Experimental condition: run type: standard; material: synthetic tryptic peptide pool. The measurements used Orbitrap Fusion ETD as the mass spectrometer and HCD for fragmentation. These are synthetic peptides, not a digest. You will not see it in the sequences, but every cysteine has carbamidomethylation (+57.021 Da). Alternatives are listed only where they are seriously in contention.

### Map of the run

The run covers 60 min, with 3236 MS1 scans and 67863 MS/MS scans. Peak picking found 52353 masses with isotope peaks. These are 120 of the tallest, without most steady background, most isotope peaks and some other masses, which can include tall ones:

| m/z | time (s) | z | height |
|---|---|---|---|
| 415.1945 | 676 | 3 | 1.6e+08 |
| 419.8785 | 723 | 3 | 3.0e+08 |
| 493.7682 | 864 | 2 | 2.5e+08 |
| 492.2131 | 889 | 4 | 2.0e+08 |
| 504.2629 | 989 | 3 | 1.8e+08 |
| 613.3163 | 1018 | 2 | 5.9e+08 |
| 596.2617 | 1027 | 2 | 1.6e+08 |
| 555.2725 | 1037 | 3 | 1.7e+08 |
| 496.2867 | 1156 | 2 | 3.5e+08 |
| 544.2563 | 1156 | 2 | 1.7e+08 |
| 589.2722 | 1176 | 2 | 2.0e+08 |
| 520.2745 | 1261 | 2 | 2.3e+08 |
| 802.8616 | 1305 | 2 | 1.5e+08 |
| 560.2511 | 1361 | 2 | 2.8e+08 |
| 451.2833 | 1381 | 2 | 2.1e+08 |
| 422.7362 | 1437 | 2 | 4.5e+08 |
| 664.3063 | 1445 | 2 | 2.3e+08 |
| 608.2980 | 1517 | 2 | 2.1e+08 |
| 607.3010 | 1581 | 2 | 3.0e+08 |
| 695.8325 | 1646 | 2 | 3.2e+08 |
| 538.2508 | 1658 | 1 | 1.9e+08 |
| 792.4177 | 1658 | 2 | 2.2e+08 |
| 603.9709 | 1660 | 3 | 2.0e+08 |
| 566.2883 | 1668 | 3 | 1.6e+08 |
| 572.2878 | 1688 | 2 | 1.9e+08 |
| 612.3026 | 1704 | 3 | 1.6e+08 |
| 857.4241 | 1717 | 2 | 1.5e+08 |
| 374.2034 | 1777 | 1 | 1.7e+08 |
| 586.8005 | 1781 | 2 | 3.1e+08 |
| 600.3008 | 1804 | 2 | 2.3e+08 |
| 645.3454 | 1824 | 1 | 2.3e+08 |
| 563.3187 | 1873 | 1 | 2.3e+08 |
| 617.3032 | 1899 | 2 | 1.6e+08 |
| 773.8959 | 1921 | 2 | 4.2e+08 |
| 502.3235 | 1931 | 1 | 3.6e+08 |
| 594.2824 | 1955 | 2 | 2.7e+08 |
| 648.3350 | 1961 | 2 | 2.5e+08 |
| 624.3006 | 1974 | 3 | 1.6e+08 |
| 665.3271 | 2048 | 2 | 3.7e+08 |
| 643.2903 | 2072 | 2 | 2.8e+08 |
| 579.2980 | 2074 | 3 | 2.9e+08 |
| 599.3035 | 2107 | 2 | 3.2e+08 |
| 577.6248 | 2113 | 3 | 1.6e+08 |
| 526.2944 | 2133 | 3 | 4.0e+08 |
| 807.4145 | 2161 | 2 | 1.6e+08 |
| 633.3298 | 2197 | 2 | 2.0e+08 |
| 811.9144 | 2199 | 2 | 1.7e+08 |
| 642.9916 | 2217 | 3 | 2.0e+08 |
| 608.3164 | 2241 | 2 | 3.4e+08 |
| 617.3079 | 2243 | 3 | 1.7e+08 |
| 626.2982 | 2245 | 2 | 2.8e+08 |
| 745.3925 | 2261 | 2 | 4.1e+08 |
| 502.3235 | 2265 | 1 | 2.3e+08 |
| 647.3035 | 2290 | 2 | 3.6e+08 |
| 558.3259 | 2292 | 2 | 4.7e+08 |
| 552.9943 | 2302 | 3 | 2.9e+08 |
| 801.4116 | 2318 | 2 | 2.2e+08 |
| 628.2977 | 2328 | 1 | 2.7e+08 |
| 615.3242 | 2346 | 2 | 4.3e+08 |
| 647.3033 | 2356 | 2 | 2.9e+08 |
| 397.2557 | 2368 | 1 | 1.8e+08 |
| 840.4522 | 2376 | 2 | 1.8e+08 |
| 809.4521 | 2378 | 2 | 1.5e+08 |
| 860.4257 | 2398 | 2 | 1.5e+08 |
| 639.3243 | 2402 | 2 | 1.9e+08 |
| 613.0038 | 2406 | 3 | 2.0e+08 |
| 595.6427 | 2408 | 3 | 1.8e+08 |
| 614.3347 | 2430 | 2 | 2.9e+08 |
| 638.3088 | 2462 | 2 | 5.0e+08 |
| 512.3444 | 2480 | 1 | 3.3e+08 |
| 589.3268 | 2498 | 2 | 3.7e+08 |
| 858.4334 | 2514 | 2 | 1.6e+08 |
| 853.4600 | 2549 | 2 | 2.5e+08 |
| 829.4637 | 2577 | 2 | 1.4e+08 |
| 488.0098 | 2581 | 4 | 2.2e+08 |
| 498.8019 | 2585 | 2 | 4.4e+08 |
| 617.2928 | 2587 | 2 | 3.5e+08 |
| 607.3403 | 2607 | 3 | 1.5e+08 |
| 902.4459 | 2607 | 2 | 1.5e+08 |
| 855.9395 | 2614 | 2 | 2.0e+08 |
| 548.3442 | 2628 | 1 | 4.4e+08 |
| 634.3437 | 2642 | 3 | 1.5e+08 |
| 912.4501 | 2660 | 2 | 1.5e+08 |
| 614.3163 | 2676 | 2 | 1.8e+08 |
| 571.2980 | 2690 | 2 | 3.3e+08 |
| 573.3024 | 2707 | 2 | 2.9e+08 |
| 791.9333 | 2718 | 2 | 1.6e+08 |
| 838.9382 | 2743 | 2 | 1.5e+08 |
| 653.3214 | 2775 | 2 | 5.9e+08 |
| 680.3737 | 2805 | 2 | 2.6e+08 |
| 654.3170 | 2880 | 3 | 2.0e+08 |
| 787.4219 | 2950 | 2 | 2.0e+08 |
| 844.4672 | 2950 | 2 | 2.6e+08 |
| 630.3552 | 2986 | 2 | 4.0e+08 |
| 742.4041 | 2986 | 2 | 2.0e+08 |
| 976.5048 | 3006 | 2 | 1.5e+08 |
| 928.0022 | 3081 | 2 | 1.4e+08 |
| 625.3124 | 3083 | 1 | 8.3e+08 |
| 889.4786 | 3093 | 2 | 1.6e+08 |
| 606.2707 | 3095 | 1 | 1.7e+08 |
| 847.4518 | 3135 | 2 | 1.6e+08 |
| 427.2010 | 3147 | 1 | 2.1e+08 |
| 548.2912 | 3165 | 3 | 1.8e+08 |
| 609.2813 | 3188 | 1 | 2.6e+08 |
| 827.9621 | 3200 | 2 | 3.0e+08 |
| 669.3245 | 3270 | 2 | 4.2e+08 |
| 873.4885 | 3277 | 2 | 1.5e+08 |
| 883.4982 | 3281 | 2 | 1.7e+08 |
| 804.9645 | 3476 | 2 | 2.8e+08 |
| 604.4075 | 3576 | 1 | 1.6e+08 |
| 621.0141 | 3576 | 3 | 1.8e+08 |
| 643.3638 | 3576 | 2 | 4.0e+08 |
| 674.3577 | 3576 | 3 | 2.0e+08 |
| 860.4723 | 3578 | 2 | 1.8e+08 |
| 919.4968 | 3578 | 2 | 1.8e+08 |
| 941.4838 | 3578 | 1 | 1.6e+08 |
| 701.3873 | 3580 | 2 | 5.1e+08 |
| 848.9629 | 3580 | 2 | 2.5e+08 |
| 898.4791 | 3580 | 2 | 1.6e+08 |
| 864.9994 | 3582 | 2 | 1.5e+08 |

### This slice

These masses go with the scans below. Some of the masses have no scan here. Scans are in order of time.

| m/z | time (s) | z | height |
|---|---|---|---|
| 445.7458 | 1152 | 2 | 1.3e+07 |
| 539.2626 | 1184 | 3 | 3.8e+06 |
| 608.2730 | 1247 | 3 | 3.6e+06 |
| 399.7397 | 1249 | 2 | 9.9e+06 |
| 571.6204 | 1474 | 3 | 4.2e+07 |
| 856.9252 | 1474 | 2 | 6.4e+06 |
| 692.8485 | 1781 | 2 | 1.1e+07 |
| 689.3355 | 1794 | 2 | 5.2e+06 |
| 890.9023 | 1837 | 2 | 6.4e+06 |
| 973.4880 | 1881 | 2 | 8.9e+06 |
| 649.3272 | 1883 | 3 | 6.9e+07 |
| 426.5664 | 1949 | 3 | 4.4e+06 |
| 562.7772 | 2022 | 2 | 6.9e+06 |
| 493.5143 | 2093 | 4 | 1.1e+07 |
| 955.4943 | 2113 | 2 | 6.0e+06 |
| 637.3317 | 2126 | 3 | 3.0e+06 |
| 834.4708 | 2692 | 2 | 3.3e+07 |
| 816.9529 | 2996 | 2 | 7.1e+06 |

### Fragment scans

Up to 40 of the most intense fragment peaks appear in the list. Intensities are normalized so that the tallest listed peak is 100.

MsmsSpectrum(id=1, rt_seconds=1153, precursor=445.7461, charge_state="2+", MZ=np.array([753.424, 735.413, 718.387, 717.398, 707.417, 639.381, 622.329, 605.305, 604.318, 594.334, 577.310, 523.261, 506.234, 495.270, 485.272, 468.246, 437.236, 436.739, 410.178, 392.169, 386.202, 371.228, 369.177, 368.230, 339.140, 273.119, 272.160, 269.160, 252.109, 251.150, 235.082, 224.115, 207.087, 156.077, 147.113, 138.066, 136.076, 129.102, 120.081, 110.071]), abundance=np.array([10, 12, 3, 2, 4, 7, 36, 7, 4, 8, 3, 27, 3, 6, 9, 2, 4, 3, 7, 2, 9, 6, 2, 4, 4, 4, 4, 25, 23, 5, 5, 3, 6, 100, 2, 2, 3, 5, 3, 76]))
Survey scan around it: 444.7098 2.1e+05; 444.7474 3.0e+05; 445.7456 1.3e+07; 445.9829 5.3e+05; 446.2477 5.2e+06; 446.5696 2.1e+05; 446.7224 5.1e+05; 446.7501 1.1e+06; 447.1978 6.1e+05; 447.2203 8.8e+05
Leading candidate: HNSALVIH, probability 0.99
Annotation: imm. H (110.071), y1-H2O (138.066), y1 (156.077), a2 (224.115), b2-NH3 (235.082), y2-H2O (251.150), b2 (252.109), y2 (269.160), int SAL (272.160), int NSA (273.119), b3 (339.140), y3 (368.230), int SALV (371.228), int NSAL (386.202), b4-H2O (392.169), b4 (410.178), p-H2O++ (436.739), p-NH3++ (437.236), a5 (495.270), b5-NH3 (506.234), b5 (523.261), a6 (594.334), b6-H2O (604.318), b6-NH3 (605.305), b6 (622.329), y6 (639.381), a7 (707.417), b7-H2O (717.398), b7-NH3 (718.387), b7 (735.413), y7 (753.424)

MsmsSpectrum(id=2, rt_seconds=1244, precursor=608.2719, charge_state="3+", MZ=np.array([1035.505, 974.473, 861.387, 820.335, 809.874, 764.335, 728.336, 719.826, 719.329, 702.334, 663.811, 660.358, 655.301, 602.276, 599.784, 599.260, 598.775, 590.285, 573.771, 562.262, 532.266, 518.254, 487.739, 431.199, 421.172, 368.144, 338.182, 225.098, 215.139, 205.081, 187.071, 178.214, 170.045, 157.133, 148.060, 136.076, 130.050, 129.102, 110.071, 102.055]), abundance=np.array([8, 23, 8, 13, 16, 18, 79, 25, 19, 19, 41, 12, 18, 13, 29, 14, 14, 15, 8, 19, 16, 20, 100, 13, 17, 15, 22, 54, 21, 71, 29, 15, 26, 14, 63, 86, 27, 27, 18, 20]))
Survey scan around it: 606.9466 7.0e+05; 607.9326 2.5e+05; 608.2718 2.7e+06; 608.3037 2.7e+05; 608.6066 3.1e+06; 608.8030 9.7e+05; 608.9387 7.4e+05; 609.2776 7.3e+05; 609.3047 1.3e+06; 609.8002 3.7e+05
Leading candidate: SHLGHKPYDYQEYGE, probability 0.99
Annotation: imm. E (102.055), imm. H (110.071), y1-H2O (130.050), imm. Y (136.076), y1 (148.060), y2-H2O (187.071), y2 (205.081), b2 (225.098), b3 (338.182), y3 (368.144), int YQE (421.172), b9++ (518.254), b5 (532.266), b10++ (599.784), b11-NH3++ (655.301), b6 (660.358), b11++ (663.811), b12-H2O++ (719.329), b12-NH3++ (719.826), b12++ (728.336), b13++ (809.874), b9 (1035.505)

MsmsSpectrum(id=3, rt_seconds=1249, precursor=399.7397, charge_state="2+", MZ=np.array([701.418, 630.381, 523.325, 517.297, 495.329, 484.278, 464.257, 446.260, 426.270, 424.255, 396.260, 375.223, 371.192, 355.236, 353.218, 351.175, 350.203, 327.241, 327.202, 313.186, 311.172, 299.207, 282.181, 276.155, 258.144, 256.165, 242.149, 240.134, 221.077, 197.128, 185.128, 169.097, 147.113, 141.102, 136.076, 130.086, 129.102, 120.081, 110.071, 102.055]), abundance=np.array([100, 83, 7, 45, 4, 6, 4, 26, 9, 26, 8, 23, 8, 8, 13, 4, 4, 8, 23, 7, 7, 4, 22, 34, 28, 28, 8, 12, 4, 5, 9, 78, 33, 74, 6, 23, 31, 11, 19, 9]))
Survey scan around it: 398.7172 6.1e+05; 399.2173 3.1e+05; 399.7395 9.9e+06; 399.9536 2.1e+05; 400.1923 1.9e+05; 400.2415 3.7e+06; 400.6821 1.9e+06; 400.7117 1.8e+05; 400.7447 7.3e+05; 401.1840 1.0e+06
Leading candidate: PALAAVEK, probability 0.99
Annotation: imm. E (102.055), y1-H2O (129.102), y1-NH3 (130.086), a2 (141.102), y1 (147.113), b2 (169.097), int AL (185.128), int AAV (242.149), int ALA (256.165), y2-H2O (258.144), y2 (276.155), b3 (282.181), int ALAA (327.202), b4 (353.218), int LAAV (355.236), int AAVE (371.192), y3 (375.223), a5 (396.260), b5 (424.255), y4 (446.260), a6 (495.329), y5 (517.297), b6 (523.325), y6 (630.381), y7 (701.418)

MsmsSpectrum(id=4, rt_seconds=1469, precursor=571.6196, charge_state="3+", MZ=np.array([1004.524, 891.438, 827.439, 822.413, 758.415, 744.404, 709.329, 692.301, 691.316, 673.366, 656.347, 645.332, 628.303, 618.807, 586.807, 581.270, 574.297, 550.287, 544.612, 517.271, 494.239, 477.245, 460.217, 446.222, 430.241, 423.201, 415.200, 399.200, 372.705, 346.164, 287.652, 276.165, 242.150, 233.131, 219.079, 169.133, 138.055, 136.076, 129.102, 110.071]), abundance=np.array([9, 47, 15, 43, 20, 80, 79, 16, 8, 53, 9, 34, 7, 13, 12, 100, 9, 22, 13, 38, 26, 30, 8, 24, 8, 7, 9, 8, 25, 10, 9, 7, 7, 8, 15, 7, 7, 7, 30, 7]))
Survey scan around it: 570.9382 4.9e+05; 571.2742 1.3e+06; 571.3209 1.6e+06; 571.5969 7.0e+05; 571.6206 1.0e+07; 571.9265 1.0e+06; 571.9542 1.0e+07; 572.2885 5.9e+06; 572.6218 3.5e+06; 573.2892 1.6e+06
Leading candidate: KNYAPVAM(+15.99)LQSAM(+15.99)TR, probability 0.99
Annotation: imm. Y (136.076), int AM(+15.99) (219.079), int LQ (242.150), y2 (276.165), b5++ (287.652), y6-H2O++ (346.164), b7++ (372.705), int PVAM(+15.99) (415.200), y3 (423.201), y4-CH4SO (430.241), b8++ (446.222), b4-NH3 (460.217), b4 (477.245), y4 (494.239), y5-CH4SO (517.271), p-CH4SO+++ (550.287), b5 (574.297), y5 (581.270), y11-CH4SO++ (586.807), y11++ (618.807), y6-CH4SO (645.332), int PVAM(+15.99)LQ (656.347), b6 (673.366), y6-H2O (691.316), y6-NH3 (692.301), y6 (709.329), b7 (744.404), y7-CH4SO (758.415), y7 (822.413), b8-CH4SO (827.439), b8 (891.438), b9 (1004.524)

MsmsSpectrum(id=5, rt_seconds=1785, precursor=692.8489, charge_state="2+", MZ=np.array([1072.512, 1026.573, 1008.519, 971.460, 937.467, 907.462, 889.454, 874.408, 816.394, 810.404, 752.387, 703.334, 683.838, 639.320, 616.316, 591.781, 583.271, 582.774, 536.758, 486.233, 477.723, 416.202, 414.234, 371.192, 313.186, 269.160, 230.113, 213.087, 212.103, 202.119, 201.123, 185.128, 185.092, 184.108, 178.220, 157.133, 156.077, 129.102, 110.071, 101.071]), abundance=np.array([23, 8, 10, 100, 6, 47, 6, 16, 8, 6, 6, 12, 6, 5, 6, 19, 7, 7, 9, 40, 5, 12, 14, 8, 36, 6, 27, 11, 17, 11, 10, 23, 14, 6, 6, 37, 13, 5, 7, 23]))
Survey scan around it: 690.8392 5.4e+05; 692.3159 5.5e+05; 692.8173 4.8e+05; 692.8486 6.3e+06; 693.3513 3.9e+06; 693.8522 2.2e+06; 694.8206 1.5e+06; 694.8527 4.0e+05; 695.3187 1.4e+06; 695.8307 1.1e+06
Leading candidate: AIQTPGNSSLM(+15.99)LH, probability 0.99
Annotation: imm. Q (101.071), imm. H (110.071), y1 (156.077), a2 (157.133), b2 (185.128), int SL (201.123), int QT-CO (202.119), int QT-H2O (212.103), int QT (230.113), y2 (269.160), b3 (313.186), b4 (414.234), y9-NH3++ (477.723), y9++ (486.233), y10++ (536.758), y11-H2O++ (591.781), y5 (616.316), p-H2O++ (683.838), y8-CH4SO (810.404), y8 (874.408), y9-CH4SO (907.462), y9 (971.460), y10-CH4SO (1008.519), y10 (1072.512)

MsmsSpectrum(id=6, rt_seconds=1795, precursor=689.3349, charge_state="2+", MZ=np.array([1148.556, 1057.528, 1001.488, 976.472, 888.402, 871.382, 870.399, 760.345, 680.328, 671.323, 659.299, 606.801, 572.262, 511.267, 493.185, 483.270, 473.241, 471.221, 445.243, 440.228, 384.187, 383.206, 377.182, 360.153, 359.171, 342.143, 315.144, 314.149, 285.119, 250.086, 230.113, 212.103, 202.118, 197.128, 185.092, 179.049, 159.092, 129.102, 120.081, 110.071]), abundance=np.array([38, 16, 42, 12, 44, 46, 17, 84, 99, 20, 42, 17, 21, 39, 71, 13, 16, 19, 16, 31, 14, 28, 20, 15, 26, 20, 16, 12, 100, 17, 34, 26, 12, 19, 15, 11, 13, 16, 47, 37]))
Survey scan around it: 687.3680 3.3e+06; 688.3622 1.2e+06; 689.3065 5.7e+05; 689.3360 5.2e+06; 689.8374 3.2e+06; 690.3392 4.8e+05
Leading candidate: QTFLQTSTSVHE, probability 0.99
Annotation: imm. H (110.071), imm. F (120.081), a2 (202.118), b2-H2O (212.103), b2 (230.113), y2 (285.119), b3-H2O (359.171), b3-NH3 (360.153), b3 (377.182), y3 (384.187), y4 (471.221), b4-NH3 (473.241), y5 (572.262), b11-H2O++ (606.801), y6 (659.299), p-H2O++ (680.328), y7 (760.345), y8-H2O (870.399), y8-NH3 (871.382), y8 (888.402), b9-H2O (976.472), y9 (1001.488), y10 (1148.556)

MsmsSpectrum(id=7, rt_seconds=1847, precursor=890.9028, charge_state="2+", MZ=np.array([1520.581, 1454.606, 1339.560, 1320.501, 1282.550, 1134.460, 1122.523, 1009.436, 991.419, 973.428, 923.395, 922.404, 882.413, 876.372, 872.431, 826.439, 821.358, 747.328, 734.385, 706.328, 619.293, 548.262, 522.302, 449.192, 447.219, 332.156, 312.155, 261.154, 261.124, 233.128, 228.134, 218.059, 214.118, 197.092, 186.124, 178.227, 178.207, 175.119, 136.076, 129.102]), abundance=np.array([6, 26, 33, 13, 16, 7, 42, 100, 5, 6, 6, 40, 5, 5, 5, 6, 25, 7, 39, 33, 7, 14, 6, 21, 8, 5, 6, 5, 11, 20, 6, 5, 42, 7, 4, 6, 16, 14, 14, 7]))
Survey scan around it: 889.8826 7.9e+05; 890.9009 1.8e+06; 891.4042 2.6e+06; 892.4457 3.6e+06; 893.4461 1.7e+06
Leading candidate: VNLDGCLSTDSAVNCR, probability 0.99
Annotation: y1 (175.119), a2 (186.124), b2-NH3 (197.092), b2 (214.118), int GC (218.059), int NL (228.134), y3 (449.192), y4 (548.262), y5 (619.293), y6 (706.328), y7 (821.358), y8 (922.404), y8 iso1 (923.395), y9-H2O (991.419), y9 (1009.436), y10 (1122.523), y11 (1282.550), y12 (1339.560), y13 (1454.606)

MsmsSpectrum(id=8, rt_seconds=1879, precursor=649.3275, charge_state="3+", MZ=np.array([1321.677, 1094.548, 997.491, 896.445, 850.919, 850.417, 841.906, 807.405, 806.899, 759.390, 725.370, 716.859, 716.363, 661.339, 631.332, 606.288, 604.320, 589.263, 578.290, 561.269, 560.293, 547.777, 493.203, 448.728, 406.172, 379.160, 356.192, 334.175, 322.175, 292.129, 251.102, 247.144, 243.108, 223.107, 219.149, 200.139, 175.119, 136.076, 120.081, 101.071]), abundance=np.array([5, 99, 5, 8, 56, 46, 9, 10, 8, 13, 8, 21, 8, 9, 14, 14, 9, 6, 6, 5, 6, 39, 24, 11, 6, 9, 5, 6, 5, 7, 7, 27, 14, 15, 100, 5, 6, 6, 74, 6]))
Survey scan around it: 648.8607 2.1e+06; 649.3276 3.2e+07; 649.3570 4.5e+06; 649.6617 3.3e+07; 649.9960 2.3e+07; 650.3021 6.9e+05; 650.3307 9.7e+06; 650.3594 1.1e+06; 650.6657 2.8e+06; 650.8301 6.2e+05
Leading candidate: FVSYQNIPTHQAQAWR, probability 0.99
Annotation: imm. Q (101.071), imm. F (120.081), imm. Y (136.076), y1 (175.119), a2 (219.149), int SY-CO (223.107), int QN (243.108), b2 (247.144), int SY (251.102), int YQ (292.129), b3 (334.175), int QNI (356.192), int SYQ (379.160), int YQN (406.172), y7++ (448.728), int SYQN (493.203), y9++ (547.777), y4 (560.293), y10++ (604.320), y5 (631.332), y11++ (661.339), y12-H2O++ (716.363), y12-NH3++ (716.859), y12++ (725.370), y6 (759.390), y13++ (806.899), y13++ iso1 (807.405), y14-NH3++ (841.906), y14++ (850.417), y14++ iso1 (850.919), y7 (896.445), y8 (997.491), y9 (1094.548), y11 (1321.677)

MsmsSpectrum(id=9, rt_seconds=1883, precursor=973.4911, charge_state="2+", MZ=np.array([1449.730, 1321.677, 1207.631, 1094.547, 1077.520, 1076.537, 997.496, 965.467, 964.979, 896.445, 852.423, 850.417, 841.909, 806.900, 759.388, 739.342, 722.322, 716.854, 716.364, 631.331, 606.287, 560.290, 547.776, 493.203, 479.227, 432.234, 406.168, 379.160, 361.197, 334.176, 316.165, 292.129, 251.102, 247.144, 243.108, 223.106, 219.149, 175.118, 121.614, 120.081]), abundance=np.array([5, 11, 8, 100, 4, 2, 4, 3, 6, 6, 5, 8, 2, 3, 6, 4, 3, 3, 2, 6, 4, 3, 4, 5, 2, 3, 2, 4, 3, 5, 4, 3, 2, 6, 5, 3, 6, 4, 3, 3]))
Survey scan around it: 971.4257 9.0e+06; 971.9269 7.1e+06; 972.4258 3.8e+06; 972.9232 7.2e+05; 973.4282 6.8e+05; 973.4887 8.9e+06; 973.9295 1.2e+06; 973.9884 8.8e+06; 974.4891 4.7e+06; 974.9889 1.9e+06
Same neutral mass as scan 8, at another charge and at about the same time. Recurring here: scan 8's y6, y7, y8, y9, y9++, y11, y13++ and y14++.
Leading candidate: FVSYQNIPTHQAQAWR, probability 0.99
Annotation: imm. F (120.081), y1 (175.118), a2 (219.149), int SY-CO (223.106), int QN (243.108), b2 (247.144), int SY (251.102), int YQ (292.129), b3-H2O (316.165), b3 (334.176), y2 (361.197), int SYQ (379.160), int YQN (406.168), y3 (432.234), b4-H2O (479.227), int SYQN (493.203), y9++ (547.776), y4 (560.290), y5 (631.331), y12-H2O++ (716.364), y12-NH3++ (716.854), b6 (739.342), y6 (759.388), y13++ (806.900), y14-NH3++ (841.909), y14++ (850.417), b7 (852.423), y7 (896.445), p-NH3++ (964.979), p-NH3++ iso1 (965.467), y8 (997.496), y9-H2O (1076.537), y9-NH3 (1077.520), y9 (1094.547), y10 (1207.631), y11 (1321.677), y12 (1449.730)

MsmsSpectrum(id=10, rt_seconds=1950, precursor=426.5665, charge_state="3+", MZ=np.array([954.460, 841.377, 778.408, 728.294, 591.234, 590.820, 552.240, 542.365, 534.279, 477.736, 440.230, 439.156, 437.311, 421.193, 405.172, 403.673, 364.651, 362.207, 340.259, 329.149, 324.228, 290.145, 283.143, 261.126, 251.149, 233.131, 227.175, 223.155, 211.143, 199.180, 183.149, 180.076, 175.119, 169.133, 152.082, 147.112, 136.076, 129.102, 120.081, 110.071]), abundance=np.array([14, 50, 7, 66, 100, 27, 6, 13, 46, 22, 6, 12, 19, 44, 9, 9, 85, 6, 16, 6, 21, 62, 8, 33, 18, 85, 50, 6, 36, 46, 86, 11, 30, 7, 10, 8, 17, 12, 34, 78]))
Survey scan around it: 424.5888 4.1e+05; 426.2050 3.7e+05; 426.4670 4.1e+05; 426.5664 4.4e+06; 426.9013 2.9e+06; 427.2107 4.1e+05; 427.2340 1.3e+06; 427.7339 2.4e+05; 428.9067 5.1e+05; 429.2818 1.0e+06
Leading candidate: PLLILHGEDDR, probability 0.99
Annotation: imm. H (110.071), y1 (175.119), a2 (183.149), int LL-CO (199.180), b2 (211.143), int LH-CO (223.155), int LL (227.175), int LH (251.149), y2 (290.145), b3 (324.228), int LLI (340.259), y6++ (364.651), y3 (405.172), y7++ (421.193), b4 (437.311), int HGED (439.156), y8++ (477.736), y9++ (534.279), y10++ (590.820), y5 (591.234), y6 (728.294), y7 (841.377), y8 (954.460)

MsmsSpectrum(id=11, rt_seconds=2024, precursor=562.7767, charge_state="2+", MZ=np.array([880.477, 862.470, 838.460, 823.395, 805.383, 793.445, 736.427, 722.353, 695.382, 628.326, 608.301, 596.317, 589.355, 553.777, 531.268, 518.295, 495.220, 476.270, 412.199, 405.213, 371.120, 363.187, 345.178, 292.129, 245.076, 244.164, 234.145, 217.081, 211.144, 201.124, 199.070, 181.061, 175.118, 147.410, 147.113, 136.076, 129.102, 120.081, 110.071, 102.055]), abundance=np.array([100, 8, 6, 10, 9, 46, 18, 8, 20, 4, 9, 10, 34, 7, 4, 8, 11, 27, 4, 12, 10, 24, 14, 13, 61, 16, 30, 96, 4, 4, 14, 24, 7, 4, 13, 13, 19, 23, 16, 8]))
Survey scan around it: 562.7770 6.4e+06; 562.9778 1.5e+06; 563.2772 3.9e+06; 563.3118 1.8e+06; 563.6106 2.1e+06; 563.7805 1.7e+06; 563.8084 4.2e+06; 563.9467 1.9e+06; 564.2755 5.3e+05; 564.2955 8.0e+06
Leading candidate: DESGFLIESK, probability 0.99
Annotation: imm. E (102.055), imm. F (120.081), y1-H2O (129.102), y1 (147.113), a2 (217.081), y2 (234.145), b2 (245.076), int SGF (292.129), y3-H2O (345.178), y3 (363.187), b4-H2O (371.120), int SGFL (405.213), y4 (476.270), p-H2O++ (553.777), y5 (589.355), y6 (736.427), y7 (793.445), y8-H2O (862.470), y8 (880.477)

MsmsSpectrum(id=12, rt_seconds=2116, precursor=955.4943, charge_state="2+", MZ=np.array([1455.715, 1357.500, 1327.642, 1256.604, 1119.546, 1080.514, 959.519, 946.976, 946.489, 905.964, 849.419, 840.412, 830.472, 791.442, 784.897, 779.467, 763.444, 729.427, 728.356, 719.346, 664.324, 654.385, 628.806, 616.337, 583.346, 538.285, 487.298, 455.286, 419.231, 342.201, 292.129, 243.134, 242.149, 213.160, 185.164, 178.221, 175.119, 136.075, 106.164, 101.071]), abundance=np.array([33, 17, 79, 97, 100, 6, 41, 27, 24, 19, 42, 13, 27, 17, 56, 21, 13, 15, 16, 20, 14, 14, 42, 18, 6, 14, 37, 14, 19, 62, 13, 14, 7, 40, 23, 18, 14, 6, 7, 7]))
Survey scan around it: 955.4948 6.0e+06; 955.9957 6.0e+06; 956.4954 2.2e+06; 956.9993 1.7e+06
Leading candidate: VLELQAHCETLEAQLR, probability 0.99
Annotation: imm. Q (101.071), y1 (175.119), a2 (185.164), b2 (213.160), int LQ (242.149), int LE (243.134), b3 (342.201), b4 (455.286), y4 (487.298), b5 (583.346), y5 (616.337), y10++ (628.806), b6 (654.385), y11++ (664.324), y12-H2O++ (719.346), y12++ (728.356), y6 (729.427), a7 (763.444), y13++ (784.897), b7 (791.442), y7 (830.472), y14-H2O++ (840.412), y14++ (849.419), y15++ (905.964), p-H2O++ (946.489), p-NH3++ (946.976), y8 (959.519), b9 (1080.514), y9 (1119.546), y10 (1256.604), y11 (1327.642)

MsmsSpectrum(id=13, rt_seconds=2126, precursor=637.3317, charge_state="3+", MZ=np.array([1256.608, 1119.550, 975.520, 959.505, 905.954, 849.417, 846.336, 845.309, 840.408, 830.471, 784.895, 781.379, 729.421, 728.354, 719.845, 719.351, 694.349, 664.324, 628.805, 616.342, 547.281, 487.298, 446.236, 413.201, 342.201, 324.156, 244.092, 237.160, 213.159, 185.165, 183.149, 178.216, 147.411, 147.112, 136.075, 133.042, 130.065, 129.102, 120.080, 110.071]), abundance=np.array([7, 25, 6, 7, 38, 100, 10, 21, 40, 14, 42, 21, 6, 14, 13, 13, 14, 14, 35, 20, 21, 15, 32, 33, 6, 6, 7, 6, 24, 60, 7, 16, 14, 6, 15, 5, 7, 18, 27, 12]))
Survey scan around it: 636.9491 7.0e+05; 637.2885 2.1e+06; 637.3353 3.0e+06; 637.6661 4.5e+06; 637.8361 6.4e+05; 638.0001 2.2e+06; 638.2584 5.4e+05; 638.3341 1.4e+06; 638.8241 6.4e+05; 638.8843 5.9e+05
Same neutral mass as scan 12, at another charge and at about the same time. Recurring here: scan 12's y9, y10, y10++, y11++, y12++, y13++, y14++ and y15++.
Leading candidate: VLELQAHCETLEAQLR, probability 0.99
Annotation: imm. H (110.071), imm. C(cam) (133.042), a2 (185.165), b2 (213.159), b3 (342.201), y4 (487.298), y5 (616.342), y10++ (628.805), y11++ (664.324), y12-H2O++ (719.351), y12-NH3++ (719.845), y12++ (728.354), y6 (729.421), y13++ (784.895), y7 (830.471), y14-H2O++ (840.408), y14++ (849.417), y15++ (905.954), y8 (959.505), y9 (1119.550), y10 (1256.608)
Apparently also in the isolation window: TCDHPYAPWSFTPSSR [z=3] - y4 (446.236), y5 (547.281), y6 (694.349), y7 (781.379)

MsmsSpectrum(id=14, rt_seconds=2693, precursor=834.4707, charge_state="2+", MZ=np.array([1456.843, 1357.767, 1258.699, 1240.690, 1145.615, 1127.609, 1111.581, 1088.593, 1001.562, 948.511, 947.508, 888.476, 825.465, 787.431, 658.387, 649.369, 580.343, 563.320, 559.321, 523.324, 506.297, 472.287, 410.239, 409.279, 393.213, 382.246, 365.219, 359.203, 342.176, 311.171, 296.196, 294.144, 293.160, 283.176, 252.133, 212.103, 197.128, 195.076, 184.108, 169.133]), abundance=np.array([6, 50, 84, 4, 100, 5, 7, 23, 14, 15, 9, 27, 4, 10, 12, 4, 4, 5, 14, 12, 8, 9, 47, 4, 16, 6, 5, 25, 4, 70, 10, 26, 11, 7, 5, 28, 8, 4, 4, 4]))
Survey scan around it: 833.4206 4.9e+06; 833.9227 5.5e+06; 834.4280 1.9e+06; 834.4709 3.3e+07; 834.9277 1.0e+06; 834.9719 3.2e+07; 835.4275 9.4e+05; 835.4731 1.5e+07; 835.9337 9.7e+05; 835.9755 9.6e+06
Leading candidate: NPVVLGSLTEVSLPSR, probability 0.99
Annotation: int PV-CO (169.133), a2 (184.108), b2-NH3 (195.076), int PV (197.128), b2 (212.103), a3 (283.176), b3-H2O (293.160), b3-NH3 (294.144), int PVV (296.196), b3 (311.171), y3-NH3 (342.176), y3 (359.203), a4 (382.246), b4-NH3 (393.213), int PVVL (409.279), b4 (410.239), y4 (472.287), b5-NH3 (506.297), b5 (523.324), y5 (559.321), b6-NH3 (563.320), b6 (580.343), b7-H2O (649.369), y6 (658.387), y7 (787.431), p-H2O++ (825.465), y8 (888.476), y9 (1001.562), y10 (1088.593), y11-H2O (1127.609), y11 (1145.615), y12-H2O (1240.690), y12 (1258.699), y13 (1357.767), y14 (1456.843)

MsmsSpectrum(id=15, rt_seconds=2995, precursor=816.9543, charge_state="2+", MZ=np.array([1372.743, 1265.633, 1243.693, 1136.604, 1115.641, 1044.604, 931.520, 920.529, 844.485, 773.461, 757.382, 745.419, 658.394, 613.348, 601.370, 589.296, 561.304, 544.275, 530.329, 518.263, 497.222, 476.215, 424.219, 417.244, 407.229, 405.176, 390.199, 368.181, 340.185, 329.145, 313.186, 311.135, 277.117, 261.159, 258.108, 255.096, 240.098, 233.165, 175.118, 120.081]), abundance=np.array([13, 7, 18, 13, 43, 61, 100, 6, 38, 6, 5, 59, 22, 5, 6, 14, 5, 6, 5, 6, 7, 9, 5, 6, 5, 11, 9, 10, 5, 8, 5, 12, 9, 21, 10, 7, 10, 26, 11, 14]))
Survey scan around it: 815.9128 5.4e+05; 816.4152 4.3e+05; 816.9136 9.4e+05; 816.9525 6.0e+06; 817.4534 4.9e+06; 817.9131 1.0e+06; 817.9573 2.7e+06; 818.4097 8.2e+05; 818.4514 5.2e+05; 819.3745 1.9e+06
Leading candidate: LFEQALSVSGALLER, probability 0.99
Annotation: imm. F (120.081), y1 (175.118), a2 (233.165), int EQ-H2O (240.098), int EQ (258.108), b2 (261.159), int FE (277.117), int EQA-H2O (311.135), int QAL (313.186), int EQA (329.145), b3 (390.199), int FEQ (405.176), y3 (417.244), int FEQA (476.215), b4 (518.263), y4 (530.329), a5 (561.304), b5 (589.296), y5 (601.370), y12-H2O++ (613.348), y6 (658.394), y7 (745.419), y8 (844.485), y9 (931.520), y10 (1044.604), y11 (1115.641), y12 (1243.693), y13 (1372.743)

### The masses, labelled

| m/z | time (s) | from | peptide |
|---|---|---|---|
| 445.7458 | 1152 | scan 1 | HNSALVIH |
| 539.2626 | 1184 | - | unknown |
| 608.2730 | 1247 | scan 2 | SHLGHKPYDYQEYGE |
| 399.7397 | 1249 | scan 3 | PALAAVEK |
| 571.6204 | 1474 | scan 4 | KNYAPVAM(+15.99)LQSAM(+15.99)TR |
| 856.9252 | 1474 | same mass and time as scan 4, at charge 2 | KNYAPVAM(+15.99)LQSAM(+15.99)TR |
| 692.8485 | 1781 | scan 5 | AIQTPGNSSLM(+15.99)LH |
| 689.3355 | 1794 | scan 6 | QTFLQTSTSVHE |
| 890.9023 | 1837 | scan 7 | VNLDGCLSTDSAVNCR |
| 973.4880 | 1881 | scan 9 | FVSYQNIPTHQAQAWR |
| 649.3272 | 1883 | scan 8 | FVSYQNIPTHQAQAWR |
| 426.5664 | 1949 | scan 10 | PLLILHGEDDR |
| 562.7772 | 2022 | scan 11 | DESGFLIESK |
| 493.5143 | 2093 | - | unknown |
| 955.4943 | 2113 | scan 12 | VLELQAHCETLEAQLR |
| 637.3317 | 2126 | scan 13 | VLELQAHCETLEAQLR |
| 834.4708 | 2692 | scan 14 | NPVVLGSLTEVSLPSR |
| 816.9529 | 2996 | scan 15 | LFEQALSVSGALLER |